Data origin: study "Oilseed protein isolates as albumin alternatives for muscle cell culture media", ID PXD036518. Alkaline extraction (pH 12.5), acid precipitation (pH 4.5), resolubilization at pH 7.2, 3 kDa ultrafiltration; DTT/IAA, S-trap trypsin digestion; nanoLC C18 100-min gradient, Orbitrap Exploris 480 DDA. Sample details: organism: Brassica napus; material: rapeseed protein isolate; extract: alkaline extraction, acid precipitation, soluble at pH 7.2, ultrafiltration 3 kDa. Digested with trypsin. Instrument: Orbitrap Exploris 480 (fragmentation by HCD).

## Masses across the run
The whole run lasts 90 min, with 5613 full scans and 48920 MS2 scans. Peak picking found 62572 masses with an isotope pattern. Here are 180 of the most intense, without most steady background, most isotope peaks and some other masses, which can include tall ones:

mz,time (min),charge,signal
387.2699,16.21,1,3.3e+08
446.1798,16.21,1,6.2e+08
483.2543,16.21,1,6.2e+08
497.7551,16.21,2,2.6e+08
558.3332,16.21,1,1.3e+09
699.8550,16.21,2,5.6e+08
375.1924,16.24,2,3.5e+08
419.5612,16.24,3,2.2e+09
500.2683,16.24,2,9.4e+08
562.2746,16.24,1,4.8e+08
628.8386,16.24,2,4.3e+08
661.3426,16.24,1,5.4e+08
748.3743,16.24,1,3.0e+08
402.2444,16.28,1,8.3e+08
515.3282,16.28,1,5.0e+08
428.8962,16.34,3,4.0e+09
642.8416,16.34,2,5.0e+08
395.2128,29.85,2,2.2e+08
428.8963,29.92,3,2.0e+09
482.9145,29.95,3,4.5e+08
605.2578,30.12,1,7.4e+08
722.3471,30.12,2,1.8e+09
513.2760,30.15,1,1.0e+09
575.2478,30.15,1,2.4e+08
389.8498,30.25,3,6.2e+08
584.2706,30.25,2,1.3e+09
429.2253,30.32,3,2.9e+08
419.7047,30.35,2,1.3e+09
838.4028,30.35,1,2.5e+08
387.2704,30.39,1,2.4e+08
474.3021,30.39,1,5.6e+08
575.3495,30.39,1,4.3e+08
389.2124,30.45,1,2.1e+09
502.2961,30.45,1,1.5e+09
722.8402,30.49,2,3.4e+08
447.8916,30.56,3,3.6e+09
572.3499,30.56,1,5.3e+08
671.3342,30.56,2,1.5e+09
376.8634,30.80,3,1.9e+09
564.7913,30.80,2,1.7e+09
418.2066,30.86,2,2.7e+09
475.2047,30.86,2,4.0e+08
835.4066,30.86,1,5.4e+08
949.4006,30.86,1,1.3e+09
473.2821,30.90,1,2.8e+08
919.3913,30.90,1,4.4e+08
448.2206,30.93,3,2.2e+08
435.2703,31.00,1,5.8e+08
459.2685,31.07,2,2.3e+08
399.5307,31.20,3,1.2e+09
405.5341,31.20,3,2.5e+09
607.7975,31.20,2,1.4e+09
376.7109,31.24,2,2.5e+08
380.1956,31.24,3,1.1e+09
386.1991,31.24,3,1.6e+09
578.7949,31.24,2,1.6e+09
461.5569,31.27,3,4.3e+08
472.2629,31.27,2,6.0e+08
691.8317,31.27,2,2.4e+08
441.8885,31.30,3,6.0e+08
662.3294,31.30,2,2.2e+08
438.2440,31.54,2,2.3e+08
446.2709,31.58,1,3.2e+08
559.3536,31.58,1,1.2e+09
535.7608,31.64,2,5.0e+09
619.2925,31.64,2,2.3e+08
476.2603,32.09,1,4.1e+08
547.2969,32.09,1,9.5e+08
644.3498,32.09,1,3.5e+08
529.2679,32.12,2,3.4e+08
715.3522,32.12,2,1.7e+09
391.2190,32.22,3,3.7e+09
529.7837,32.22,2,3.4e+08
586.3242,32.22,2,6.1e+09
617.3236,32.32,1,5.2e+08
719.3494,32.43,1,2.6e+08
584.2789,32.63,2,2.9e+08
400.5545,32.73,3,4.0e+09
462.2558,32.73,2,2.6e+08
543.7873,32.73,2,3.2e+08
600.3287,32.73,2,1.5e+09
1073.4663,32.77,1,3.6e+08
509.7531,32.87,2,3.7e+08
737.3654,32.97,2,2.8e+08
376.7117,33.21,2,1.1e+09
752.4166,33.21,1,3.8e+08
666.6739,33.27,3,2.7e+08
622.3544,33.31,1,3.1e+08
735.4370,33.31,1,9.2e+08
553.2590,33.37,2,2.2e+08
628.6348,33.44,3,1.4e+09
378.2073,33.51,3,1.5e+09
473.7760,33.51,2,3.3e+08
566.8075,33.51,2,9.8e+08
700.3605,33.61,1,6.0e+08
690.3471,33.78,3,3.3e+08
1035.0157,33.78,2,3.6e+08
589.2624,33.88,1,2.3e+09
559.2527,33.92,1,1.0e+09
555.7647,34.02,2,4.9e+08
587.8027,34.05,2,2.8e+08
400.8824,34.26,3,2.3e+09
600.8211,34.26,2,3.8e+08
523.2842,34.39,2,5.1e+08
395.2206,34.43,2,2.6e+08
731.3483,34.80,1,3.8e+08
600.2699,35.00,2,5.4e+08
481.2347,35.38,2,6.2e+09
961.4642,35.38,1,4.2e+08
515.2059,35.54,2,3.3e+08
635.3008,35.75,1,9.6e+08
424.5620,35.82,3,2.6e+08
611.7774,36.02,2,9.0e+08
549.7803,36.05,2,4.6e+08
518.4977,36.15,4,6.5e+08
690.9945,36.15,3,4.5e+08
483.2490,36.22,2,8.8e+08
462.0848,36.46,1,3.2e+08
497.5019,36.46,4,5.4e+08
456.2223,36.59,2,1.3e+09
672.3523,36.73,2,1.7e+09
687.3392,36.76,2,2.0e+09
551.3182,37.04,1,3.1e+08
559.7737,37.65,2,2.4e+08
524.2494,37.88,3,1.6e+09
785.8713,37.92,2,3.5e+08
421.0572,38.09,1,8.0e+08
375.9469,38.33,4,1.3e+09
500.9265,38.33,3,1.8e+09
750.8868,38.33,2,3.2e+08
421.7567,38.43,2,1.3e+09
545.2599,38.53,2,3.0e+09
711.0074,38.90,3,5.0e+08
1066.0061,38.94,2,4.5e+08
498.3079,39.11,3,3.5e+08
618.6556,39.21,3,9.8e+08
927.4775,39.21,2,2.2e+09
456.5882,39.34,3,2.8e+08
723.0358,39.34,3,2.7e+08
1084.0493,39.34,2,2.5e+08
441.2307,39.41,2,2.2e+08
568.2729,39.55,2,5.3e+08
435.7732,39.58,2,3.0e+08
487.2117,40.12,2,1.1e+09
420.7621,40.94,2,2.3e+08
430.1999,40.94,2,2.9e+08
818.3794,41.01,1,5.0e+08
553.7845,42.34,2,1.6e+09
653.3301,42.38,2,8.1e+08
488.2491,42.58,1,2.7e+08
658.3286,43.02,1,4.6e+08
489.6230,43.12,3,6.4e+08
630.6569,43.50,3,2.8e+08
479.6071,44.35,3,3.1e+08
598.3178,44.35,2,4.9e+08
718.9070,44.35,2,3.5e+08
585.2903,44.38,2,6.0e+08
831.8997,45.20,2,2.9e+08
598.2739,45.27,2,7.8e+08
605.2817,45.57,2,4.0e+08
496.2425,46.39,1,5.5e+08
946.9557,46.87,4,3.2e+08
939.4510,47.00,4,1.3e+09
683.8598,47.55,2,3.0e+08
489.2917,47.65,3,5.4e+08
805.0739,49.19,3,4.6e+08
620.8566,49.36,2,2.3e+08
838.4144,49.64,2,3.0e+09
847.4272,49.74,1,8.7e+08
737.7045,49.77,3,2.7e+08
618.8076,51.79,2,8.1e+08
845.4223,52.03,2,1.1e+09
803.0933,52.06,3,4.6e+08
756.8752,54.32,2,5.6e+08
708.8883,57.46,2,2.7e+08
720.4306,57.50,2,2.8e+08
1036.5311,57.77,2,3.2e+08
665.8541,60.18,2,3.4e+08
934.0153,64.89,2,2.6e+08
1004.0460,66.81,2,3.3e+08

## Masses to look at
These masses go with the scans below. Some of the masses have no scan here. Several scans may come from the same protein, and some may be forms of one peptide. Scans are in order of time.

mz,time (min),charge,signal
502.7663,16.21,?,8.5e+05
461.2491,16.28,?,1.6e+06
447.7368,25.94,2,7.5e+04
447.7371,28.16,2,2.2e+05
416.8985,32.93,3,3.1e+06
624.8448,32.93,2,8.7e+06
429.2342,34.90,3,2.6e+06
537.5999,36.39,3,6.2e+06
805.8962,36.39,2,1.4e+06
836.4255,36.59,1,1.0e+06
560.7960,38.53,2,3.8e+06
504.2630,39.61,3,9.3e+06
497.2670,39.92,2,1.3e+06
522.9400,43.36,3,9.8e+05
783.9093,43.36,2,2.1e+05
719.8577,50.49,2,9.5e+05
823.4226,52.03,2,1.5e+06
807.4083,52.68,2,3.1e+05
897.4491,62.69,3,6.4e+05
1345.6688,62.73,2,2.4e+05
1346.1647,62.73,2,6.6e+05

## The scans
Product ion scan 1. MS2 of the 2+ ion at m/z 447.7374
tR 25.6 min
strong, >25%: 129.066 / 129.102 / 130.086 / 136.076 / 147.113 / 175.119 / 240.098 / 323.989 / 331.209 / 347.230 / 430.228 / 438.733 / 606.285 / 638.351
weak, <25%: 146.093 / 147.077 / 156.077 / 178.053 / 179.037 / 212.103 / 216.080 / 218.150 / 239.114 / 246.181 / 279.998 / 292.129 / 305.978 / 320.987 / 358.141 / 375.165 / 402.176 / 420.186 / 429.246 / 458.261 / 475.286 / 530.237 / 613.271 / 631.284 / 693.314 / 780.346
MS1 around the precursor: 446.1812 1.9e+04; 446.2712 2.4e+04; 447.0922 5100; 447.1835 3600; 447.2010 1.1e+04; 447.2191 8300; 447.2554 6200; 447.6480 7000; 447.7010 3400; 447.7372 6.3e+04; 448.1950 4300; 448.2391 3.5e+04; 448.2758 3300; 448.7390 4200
Ranking: {"QQYQTVK": "almost certain, 99%"}
Protein: legumain (DARMORV10_C09P15690.1, A0A816IMW3)
Peak labels: y1-H2O at 129.102 | y1-NH3 at 130.086 | immonium Y at 136.076 | y1 at 147.113 | b2-H2O at 239.114 | b2-NH3 at 240.098 | y2 at 246.181 | int. QY at 292.129 | y3 at 347.230 | b3-H2O at 402.176 | b3 at 420.186 | parent-H2O 2+ at 438.733 | y4-NH3 at 458.261 | y4 at 475.286 | b4-H2O at 530.237 | b5-H2O at 631.284 | y5 at 638.351

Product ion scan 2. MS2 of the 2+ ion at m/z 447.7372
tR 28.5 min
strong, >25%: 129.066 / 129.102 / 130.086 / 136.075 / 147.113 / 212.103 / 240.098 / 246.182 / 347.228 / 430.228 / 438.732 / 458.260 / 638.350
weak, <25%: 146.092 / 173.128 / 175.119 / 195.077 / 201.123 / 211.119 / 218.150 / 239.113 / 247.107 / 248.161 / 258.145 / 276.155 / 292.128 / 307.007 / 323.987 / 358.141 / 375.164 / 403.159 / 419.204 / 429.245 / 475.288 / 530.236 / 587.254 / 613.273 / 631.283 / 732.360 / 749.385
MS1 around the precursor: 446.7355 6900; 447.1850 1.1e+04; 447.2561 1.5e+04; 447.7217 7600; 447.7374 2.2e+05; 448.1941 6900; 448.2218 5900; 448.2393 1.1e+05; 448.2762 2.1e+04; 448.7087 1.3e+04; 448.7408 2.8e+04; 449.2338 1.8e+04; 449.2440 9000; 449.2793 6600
The same precursor as scan 1, but 3 min later. Recurring here: that scan's y1, y2, y3, y4 and y5.
Ranking: {"QQYQTVK": "almost certain, 99%"}
Protein: legumain (DARMORV10_C09P15690.1, A0A816IMW3)
Peak labels: y1-H2O at 129.102 | y1-NH3 at 130.086 | immonium Y at 136.075 | y1 at 147.113 | int. TV-CO at 173.128 | int. TV at 201.123 | b2-H2O at 239.113 | b2-NH3 at 240.098 | y2 at 246.182 | int. QY at 292.128 | y3 at 347.228 | b3-NH3 at 403.159 | parent-H2O 2+ at 438.732 | y4-NH3 at 458.260 | y4 at 475.288 | b4-H2O at 530.236 | b5-H2O at 631.283 | y5 at 638.350 | y6-NH3 at 749.385

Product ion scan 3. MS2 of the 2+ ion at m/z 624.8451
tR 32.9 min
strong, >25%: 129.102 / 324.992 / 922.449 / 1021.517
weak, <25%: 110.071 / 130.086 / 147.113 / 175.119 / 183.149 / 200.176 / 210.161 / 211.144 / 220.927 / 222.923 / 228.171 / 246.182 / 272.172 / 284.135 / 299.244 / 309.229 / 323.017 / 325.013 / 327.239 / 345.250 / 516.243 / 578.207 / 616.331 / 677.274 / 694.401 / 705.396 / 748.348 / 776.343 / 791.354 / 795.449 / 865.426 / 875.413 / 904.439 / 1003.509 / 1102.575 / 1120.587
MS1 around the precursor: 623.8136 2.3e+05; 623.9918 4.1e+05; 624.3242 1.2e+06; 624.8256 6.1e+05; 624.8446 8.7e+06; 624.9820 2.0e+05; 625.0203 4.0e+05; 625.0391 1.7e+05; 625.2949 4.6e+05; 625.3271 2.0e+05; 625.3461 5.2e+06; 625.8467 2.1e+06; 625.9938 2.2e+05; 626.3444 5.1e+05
Ranking: {"KVVGC(+57.02)SC(+57.02)LVVK": "almost certain, 99%"}
Protein: 40S ribosomal protein S12 (HID58_065004, A0ABQ7ZBJ2)
Peak labels: y1-H2O at 129.102 | y1-NH3 at 130.086 | y1 at 147.113 | a2 at 200.176 | b2-H2O at 210.161 | b2-NH3 at 211.144 | b2 at 228.171 | y2 at 246.182 | a3 at 299.244 | b3-H2O at 309.229 | b3 at 327.239 | y3 at 345.250 | parent-NH3 2+ at 616.331 | y6 at 705.396 | b7 at 791.354 | y7 at 865.426 | b8 at 904.439 | y8 at 922.449 | b9 at 1003.509 | y9 at 1021.517 | b10 at 1102.575 | y10 at 1120.587

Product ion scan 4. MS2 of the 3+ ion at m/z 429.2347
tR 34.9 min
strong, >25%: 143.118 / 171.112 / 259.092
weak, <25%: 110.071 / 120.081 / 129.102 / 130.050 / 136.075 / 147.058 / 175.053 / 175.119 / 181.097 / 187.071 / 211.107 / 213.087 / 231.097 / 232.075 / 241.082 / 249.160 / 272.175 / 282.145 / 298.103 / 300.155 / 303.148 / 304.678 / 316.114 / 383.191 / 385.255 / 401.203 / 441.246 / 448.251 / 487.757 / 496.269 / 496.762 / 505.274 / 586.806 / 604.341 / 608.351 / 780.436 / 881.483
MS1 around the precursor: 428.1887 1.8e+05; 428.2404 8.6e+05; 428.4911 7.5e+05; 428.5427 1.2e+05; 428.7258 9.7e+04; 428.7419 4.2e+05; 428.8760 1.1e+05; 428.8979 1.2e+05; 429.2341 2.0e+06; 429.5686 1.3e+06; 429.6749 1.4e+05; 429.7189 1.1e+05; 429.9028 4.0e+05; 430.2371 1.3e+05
Ranking: {"IYTVRFTTER": "more likely than not, 75%"}
Protein: Ribosome-inactivating protein (LOC107920125, A0A1U8KVT3, Gossypium hirsutum), if the peptide is right
Peak labels: immonium F at 120.081 | immonium Y at 136.075 | y1 at 175.119 | a2 at 249.160 | b7 2+ at 441.246 | y8-H2O 2+ at 496.269 | y8-NH3 2+ at 496.762 | y8 2+ at 505.274 | y9 2+ at 586.806 | b6 at 780.436 | b7 at 881.483

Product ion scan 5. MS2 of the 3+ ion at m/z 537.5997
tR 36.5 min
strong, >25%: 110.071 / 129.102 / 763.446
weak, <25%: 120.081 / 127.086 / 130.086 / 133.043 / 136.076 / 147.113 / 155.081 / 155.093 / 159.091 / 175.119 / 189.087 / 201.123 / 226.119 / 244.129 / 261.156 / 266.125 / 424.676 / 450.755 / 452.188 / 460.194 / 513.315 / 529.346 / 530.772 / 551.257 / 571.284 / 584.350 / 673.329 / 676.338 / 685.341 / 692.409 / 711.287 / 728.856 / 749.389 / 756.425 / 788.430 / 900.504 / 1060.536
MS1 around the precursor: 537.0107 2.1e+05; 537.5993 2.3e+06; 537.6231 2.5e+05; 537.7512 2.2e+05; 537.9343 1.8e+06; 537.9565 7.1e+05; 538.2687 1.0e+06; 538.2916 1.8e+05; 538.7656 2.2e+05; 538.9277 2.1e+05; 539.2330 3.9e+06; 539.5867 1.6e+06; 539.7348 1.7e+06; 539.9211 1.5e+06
Ranking: {"HQADVC(+57.02)HAYQILR": "almost certain, 99%"}
Protein: legumain (DARMORV10_C09P15690.1, A0A816IMW3)
Peak labels: immonium H at 110.071 | immonium C(cam) at 133.043 | immonium Y at 136.076 | y1 at 175.119 | b2 at 266.125 | b7 2+ at 424.676 | y7 2+ at 450.755 | b4 at 452.188 | b8 2+ at 460.194 | y4 at 529.346 | y8 2+ at 530.772 | b5 at 551.257 | y5 at 692.409 | b6 at 711.287 | y12-NH3 2+ at 728.856 | y6 at 763.446 | y7 at 900.504 | y8 at 1060.536

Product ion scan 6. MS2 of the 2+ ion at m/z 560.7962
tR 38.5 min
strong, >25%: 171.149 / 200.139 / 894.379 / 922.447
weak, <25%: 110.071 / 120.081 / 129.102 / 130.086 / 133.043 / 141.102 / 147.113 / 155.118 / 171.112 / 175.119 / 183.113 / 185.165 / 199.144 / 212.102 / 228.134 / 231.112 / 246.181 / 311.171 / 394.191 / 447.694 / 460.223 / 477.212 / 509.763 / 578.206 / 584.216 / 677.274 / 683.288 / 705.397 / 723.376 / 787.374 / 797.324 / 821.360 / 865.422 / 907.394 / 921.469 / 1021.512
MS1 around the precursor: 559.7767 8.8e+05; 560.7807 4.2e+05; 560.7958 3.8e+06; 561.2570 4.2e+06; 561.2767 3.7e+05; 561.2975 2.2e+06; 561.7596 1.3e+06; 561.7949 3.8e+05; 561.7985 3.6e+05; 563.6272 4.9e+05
Relative to scan 3, this peptide measures about 128.10 Da lighter. Shared peaks include that scan's y1, y2, y6, y7, y8 and y9. Moved by the same mass: that scan's b3 to 199.144 (b2 here).
Ranking: {"VVGC(+57.02)SC(+57.02)LVVK": "almost certain, 99%"}
Protein: 40S ribosomal protein S12 (HID58_065004, A0ABQ7ZBJ2)
Peak labels: y1-H2O at 129.102 | y1-NH3 at 130.086 | immonium C(cam) at 133.043 | y1 at 147.113 | a2 at 171.149 | b2 at 199.144 | y2 at 246.181 | int. SC(+57.02)LV at 460.223 | y6 at 705.397 | y7 at 865.422 | y8 at 922.447 | y9 at 1021.512

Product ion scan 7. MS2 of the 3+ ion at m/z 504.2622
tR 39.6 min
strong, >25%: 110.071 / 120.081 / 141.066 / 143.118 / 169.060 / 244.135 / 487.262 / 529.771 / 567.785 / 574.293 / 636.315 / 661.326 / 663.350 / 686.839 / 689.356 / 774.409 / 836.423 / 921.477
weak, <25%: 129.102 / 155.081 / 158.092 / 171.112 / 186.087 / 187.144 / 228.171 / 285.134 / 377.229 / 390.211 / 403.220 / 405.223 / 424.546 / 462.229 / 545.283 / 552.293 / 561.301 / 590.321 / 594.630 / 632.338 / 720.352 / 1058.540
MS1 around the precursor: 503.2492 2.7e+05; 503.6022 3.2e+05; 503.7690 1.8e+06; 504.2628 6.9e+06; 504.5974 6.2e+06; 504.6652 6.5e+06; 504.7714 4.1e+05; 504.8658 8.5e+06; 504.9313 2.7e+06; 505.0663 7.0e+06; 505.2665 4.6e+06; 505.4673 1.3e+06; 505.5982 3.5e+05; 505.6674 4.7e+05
Ranking: none found

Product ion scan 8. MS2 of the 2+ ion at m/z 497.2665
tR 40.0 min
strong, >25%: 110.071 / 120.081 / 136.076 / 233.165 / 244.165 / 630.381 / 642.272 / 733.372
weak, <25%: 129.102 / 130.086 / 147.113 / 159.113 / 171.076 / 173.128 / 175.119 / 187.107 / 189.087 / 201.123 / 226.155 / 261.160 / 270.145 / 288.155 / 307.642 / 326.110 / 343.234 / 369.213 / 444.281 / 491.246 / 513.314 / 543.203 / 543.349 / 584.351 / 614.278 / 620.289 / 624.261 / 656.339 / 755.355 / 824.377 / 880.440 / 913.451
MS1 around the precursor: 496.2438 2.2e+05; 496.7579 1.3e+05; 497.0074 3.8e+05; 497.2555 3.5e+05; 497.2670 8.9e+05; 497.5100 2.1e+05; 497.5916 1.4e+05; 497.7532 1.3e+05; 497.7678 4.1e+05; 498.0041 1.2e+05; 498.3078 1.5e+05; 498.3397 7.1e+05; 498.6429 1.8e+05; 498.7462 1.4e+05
Ranking: {"LFLESQEK": "highly likely, 95%"}
Protein: Clathrin light chain (HID58_061258, A0ABQ7ZY31)
Peak labels: immonium F at 120.081 | y1-H2O at 129.102 | y1-NH3 at 130.086 | y1 at 147.113 | a2 at 233.165 | b2 at 261.160 | y4 at 491.246 | y5 at 620.289 | y6 at 733.372 | y7 at 880.440

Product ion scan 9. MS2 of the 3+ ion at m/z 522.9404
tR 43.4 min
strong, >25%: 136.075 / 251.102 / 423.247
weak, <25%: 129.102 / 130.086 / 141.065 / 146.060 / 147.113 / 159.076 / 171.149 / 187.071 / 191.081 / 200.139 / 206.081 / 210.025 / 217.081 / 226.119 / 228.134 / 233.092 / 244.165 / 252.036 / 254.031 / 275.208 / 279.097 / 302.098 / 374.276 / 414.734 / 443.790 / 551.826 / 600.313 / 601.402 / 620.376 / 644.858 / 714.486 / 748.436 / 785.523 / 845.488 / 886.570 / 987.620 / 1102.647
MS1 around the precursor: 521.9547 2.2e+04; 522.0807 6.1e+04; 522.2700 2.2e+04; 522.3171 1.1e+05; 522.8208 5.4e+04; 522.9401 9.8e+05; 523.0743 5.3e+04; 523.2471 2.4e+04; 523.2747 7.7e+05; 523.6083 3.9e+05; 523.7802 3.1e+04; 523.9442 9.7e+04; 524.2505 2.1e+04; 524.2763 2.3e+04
Ranking: {"DYGEDTTALNIVKK": "almost certain, 99%"}
Protein: 40S ribosomal protein S12 (HID58_065004, A0ABQ7ZBJ2)
Peak labels: y1-H2O at 129.102 | y1-NH3 at 130.086 | immonium Y at 136.075 | y1 at 147.113 | int. GE-CO at 159.076 | int. GE at 187.071 | int. LN-CO at 200.139 | int. DT at 217.081 | int. LN at 228.134 | a2 at 251.102 | y2 at 275.208 | b2 at 279.097 | int. GED at 302.098 | y3 at 374.276 | y8 2+ at 443.790 | y10 2+ at 551.826 | y5 at 601.402 | y12 2+ at 644.858 | y6 at 714.486 | y7 at 785.523 | y8 at 886.570 | y9 at 987.620 | y10 at 1102.647

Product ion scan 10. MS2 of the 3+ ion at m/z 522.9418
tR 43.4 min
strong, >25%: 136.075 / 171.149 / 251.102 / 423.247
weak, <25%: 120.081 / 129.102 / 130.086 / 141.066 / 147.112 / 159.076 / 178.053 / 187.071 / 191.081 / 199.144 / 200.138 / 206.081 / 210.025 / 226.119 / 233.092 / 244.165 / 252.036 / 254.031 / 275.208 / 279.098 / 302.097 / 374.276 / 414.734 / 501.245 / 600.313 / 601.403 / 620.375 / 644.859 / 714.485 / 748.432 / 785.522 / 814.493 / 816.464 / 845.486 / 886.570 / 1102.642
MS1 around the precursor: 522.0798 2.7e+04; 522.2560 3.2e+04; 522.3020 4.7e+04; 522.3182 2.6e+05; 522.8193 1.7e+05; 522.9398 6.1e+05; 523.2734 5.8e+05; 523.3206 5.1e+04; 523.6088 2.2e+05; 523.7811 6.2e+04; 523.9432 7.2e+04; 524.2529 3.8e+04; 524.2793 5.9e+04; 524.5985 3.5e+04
The same precursor as scan 9 and at about the same time. The peaks in common include scan 9's y2, y3, y5, y6, y7, y8, y10 and y12 2+.
Ranking: {"DYGEDTTALNIVKK": "highly likely, 90%"}
Protein: 40S ribosomal protein S12 (HID58_065004, A0ABQ7ZBJ2)
Peak labels: y1-H2O at 129.102 | y1-NH3 at 130.086 | immonium Y at 136.075 | y1 at 147.112 | int. GE-CO at 159.076 | int. GE at 187.071 | a2 at 251.102 | y2 at 275.208 | b2 at 279.098 | int. GED at 302.097 | y3 at 374.276 | y5 at 601.403 | y12 2+ at 644.859 | y6 at 714.485 | y7 at 785.522 | y8 at 886.570 | y10 at 1102.642

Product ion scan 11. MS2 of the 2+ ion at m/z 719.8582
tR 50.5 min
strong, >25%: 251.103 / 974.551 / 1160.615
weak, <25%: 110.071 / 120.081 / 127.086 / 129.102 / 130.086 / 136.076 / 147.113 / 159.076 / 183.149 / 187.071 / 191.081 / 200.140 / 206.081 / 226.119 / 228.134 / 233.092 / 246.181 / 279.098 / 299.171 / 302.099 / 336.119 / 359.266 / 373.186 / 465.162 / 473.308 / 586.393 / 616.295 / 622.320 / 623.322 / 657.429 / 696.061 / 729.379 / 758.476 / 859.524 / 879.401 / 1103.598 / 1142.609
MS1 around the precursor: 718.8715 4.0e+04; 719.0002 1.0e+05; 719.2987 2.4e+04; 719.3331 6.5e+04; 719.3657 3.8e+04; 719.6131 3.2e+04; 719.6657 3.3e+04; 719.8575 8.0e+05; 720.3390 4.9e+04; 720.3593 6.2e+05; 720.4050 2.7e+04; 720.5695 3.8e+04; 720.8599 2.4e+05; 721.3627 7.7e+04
Compared with scan 9, this peptide measures about 128.10 Da lighter. Shared peaks include scan 9's b2 and y1. Shifted by that mass: that scan's y3 to 246.181 (y2 here), y5 to 473.308 (y4 here), y6 to 586.393 (y5 here), y7 to 657.429 (y6 here), y8 to 758.476 (y7 here).
Ranking: {"DYGEDTTALNIVK": "almost certain, 99%"}
Protein: 40S ribosomal protein S12 (HID58_065004, A0ABQ7ZBJ2)
Peak labels: y1-H2O at 129.102 | y1-NH3 at 130.086 | immonium Y at 136.076 | y1 at 147.113 | int. GE-CO at 159.076 | int. GE at 187.071 | int. LN-CO at 200.140 | int. LN at 228.134 | y2 at 246.181 | a2 at 251.103 | b2 at 279.098 | int. ALN at 299.171 | int. GED at 302.099 | b3 at 336.119 | y3 at 359.266 | b4 at 465.162 | y4 at 473.308 | y5 at 586.393 | y6 at 657.429 | y7 at 758.476 | y8 at 859.524 | y9 at 974.551 | y10 at 1103.598 | y11-H2O at 1142.609 | y11 at 1160.615

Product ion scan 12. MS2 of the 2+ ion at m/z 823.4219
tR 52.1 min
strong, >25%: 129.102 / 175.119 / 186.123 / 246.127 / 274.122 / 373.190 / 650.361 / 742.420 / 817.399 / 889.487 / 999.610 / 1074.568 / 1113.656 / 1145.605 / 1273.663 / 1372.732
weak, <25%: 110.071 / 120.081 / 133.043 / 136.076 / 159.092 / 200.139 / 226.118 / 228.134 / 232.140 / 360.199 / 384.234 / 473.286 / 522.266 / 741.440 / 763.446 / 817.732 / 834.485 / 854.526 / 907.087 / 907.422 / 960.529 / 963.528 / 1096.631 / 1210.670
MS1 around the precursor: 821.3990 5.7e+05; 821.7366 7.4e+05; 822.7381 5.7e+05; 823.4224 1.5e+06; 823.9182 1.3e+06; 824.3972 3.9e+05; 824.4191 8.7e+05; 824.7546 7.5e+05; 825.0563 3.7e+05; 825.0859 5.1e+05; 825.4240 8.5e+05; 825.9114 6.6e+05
Ranking: {"C(+57.02)LVGAANAFPTLNAAR": "highly likely, 90%"}
Protein: Non-specific lipid-transfer protein 1 (LTP1, Q42614)
Peak labels: immonium F at 120.081 | a1 at 133.043 | y1 at 175.119 | int. LN-CO at 200.139 | int. LN at 228.134 | a2 at 246.127 | b2 at 274.122 | b3 at 373.190 | y7 at 742.420 | y8 at 889.487 | y9 at 960.529 | y10 at 1074.568 | y11 at 1145.605 | y13 at 1273.663 | y14 at 1372.732

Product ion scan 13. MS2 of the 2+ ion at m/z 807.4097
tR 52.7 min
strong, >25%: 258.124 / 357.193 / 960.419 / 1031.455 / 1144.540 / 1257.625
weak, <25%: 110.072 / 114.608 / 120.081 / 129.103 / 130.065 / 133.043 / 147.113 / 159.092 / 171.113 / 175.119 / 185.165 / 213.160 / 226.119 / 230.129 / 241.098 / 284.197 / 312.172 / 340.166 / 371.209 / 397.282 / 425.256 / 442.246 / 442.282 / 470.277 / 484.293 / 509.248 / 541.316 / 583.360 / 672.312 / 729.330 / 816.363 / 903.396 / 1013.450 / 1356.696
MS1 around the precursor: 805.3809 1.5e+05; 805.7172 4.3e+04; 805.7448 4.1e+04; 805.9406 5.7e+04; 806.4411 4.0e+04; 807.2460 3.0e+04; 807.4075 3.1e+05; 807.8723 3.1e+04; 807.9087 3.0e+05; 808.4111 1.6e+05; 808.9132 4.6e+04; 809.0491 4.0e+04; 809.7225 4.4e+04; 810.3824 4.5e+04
Ranking: {"WAVLIAGSSGYGNYR": "almost certain, 99%"}
Protein: legumain (DARMORV10_C09P15690.1, A0A816IMW3)
Peak labels: immonium W at 159.092 | int. AV at 171.113 | y1 at 175.119 | int. VL-CO at 185.165 | int. VL at 213.160 | a2 at 230.129 | b2 at 258.124 | int. AVL at 284.197 | b3 at 357.193 | int. AVLI at 397.282 | a4 at 442.282 | b4 at 470.277 | y4 at 509.248 | b5 at 583.360 | y5 at 672.312 | y6 at 729.330 | y7 at 816.363 | y8 at 903.396 | y9 at 960.419 | y10-H2O at 1013.450 | y10 at 1031.455 | y11 at 1144.540 | y12 at 1257.625 | y13 at 1356.696

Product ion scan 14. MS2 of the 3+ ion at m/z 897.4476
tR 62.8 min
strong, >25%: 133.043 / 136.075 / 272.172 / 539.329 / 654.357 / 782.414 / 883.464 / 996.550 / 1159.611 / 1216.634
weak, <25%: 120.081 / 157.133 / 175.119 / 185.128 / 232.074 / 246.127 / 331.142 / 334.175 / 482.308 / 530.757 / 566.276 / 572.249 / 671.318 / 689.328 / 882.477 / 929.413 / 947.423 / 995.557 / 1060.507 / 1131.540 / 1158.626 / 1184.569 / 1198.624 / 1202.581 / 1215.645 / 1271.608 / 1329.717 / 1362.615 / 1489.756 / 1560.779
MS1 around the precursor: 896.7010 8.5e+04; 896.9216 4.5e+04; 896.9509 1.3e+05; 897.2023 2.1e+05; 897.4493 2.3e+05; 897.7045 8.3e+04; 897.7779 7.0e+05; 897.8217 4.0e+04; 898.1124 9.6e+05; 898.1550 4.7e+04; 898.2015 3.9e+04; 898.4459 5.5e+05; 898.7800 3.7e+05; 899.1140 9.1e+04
Ranking: {"ALSC(+57.02)GTVSGNLAAC(+57.02)IGYLTQNGPLPR": "almost certain, 99%"}
Protein: Non-specific lipid-transfer protein 1 (LTP1, Q42614)
Peak labels: immonium C(cam) at 133.043 | immonium Y at 136.075 | a2 at 157.133 | y1 at 175.119 | b2 at 185.128 | int. AC(+57.02) at 232.074 | y2 at 272.172 | int. C(+57.02)IG at 331.142 | int. IGY at 334.175 | y4 at 482.308 | y5 at 539.329 | b6-H2O at 572.249 | b7-H2O at 671.318 | b7 at 689.328 | y8 at 882.477 | b10-H2O at 929.413 | b10 at 947.423 | y9 at 995.557 | b11 at 1060.507 | b12 at 1131.540 | y10 at 1158.626 | b13-H2O at 1184.569 | y11-NH3 at 1198.624 | b13 at 1202.581 | y11 at 1215.645 | b14 at 1362.615

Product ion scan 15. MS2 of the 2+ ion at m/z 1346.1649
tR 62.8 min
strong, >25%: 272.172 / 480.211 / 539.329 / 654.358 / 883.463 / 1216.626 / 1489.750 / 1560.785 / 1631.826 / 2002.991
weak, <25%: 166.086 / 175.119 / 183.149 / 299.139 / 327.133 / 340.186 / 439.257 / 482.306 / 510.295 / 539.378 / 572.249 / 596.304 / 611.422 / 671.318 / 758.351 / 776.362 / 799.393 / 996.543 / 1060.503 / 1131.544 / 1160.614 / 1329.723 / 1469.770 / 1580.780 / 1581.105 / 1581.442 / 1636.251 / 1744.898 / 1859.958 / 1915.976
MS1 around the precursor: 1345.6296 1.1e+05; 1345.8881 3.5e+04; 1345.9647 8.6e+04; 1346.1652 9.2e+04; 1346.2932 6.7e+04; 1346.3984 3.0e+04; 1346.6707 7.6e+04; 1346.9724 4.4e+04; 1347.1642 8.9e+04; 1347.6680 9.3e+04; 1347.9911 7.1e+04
Against scan 14, the neutral mass is about 0.99 Da heavier. Recurring here: that scan's b11, b12, y1, y2, y4 and y5. Shifted by that mass: scan 14's y8 to 883.463, y9 to 996.543, y11 to 1216.626.
Ranking: {"ALSC(+57.02)GTVSGNLAAC(+57.02)IGYLTQN(+0.98)GPLPR": "almost certain, 99%"}
Protein: Non-specific lipid-transfer protein 1 (LTP1, Q42614)
Peak labels: y1 at 175.119 | y2 at 272.172 | y4 at 482.306 | y5 at 539.329 | b6-H2O at 572.249 | y6 at 654.358 | b7-H2O at 671.318 | b8-H2O at 758.351 | b8 at 776.362 | y8 at 883.463 | y9 at 996.543 | b11 at 1060.503 | b12 at 1131.544 | y11 at 1216.626 | y12 at 1329.723 | y13 at 1489.750 | y14 at 1560.785 | y15 at 1631.826 | y16 at 1744.898 | y18 at 1915.976 | y19 at 2002.991

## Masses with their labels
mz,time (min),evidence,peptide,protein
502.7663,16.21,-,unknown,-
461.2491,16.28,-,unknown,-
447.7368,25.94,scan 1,QQYQTVK,legumain (A0A816IMW3)
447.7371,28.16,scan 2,QQYQTVK,legumain (A0A816IMW3)
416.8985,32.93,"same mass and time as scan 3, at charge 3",KVVGC(+57.02)SC(+57.02)LVVK,40S ribosomal protein S12 (A0ABQ7ZBJ2)
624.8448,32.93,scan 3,KVVGC(+57.02)SC(+57.02)LVVK,40S ribosomal protein S12 (A0ABQ7ZBJ2)
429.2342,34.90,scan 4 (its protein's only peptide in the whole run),IYTVRFTTER (uncertain),"Ribosome-inactivating protein (A0A1U8KVT3), if the peptide is right (rests on one peptide)"
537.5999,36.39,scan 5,HQADVC(+57.02)HAYQILR,legumain (A0A816IMW3)
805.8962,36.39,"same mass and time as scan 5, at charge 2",HQADVC(+57.02)HAYQILR,legumain (A0A816IMW3)
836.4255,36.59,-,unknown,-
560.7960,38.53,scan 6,VVGC(+57.02)SC(+57.02)LVVK,40S ribosomal protein S12 (A0ABQ7ZBJ2)
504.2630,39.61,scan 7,unknown,-
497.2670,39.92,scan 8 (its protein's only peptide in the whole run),LFLESQEK,Clathrin light chain (A0ABQ7ZY31) (rests on one peptide)
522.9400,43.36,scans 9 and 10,DYGEDTTALNIVKK,40S ribosomal protein S12 (A0ABQ7ZBJ2)
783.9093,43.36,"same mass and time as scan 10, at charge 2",DYGEDTTALNIVKK,40S ribosomal protein S12 (A0ABQ7ZBJ2)
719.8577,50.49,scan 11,DYGEDTTALNIVK,40S ribosomal protein S12 (A0ABQ7ZBJ2)
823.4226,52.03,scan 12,C(+57.02)LVGAANAFPTLNAAR,LTP1
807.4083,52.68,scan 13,WAVLIAGSSGYGNYR,legumain (A0A816IMW3)
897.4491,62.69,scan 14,ALSC(+57.02)GTVSGNLAAC(+57.02)IGYLTQNGPLPR,LTP1
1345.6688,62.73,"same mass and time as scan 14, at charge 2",ALSC(+57.02)GTVSGNLAAC(+57.02)IGYLTQNGPLPR,LTP1
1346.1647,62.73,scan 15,ALSC(+57.02)GTVSGNLAAC(+57.02)IGYLTQN(+0.98)GPLPR,LTP1

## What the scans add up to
- Scans 1, 2, 5 and 13: 3 peptides of legumain (DARMORV10_C09P15690.1, A0A816IMW3). These scans cover residues 96-123 and 327-333 of its 539 residues.
- Scans 3, 6, 9, 10 and 11: 4 peptides of 40S ribosomal protein S12 (HID58_065004, A0ABQ7ZBJ2). These scans cover residues 432-456 of its 461 residues.
- Scans 12, 14 and 15: 2 peptides of Non-specific lipid-transfer protein 1 (LTP1, Q42614). These scans cover residues 26-51 and 76-91 of its 117 residues.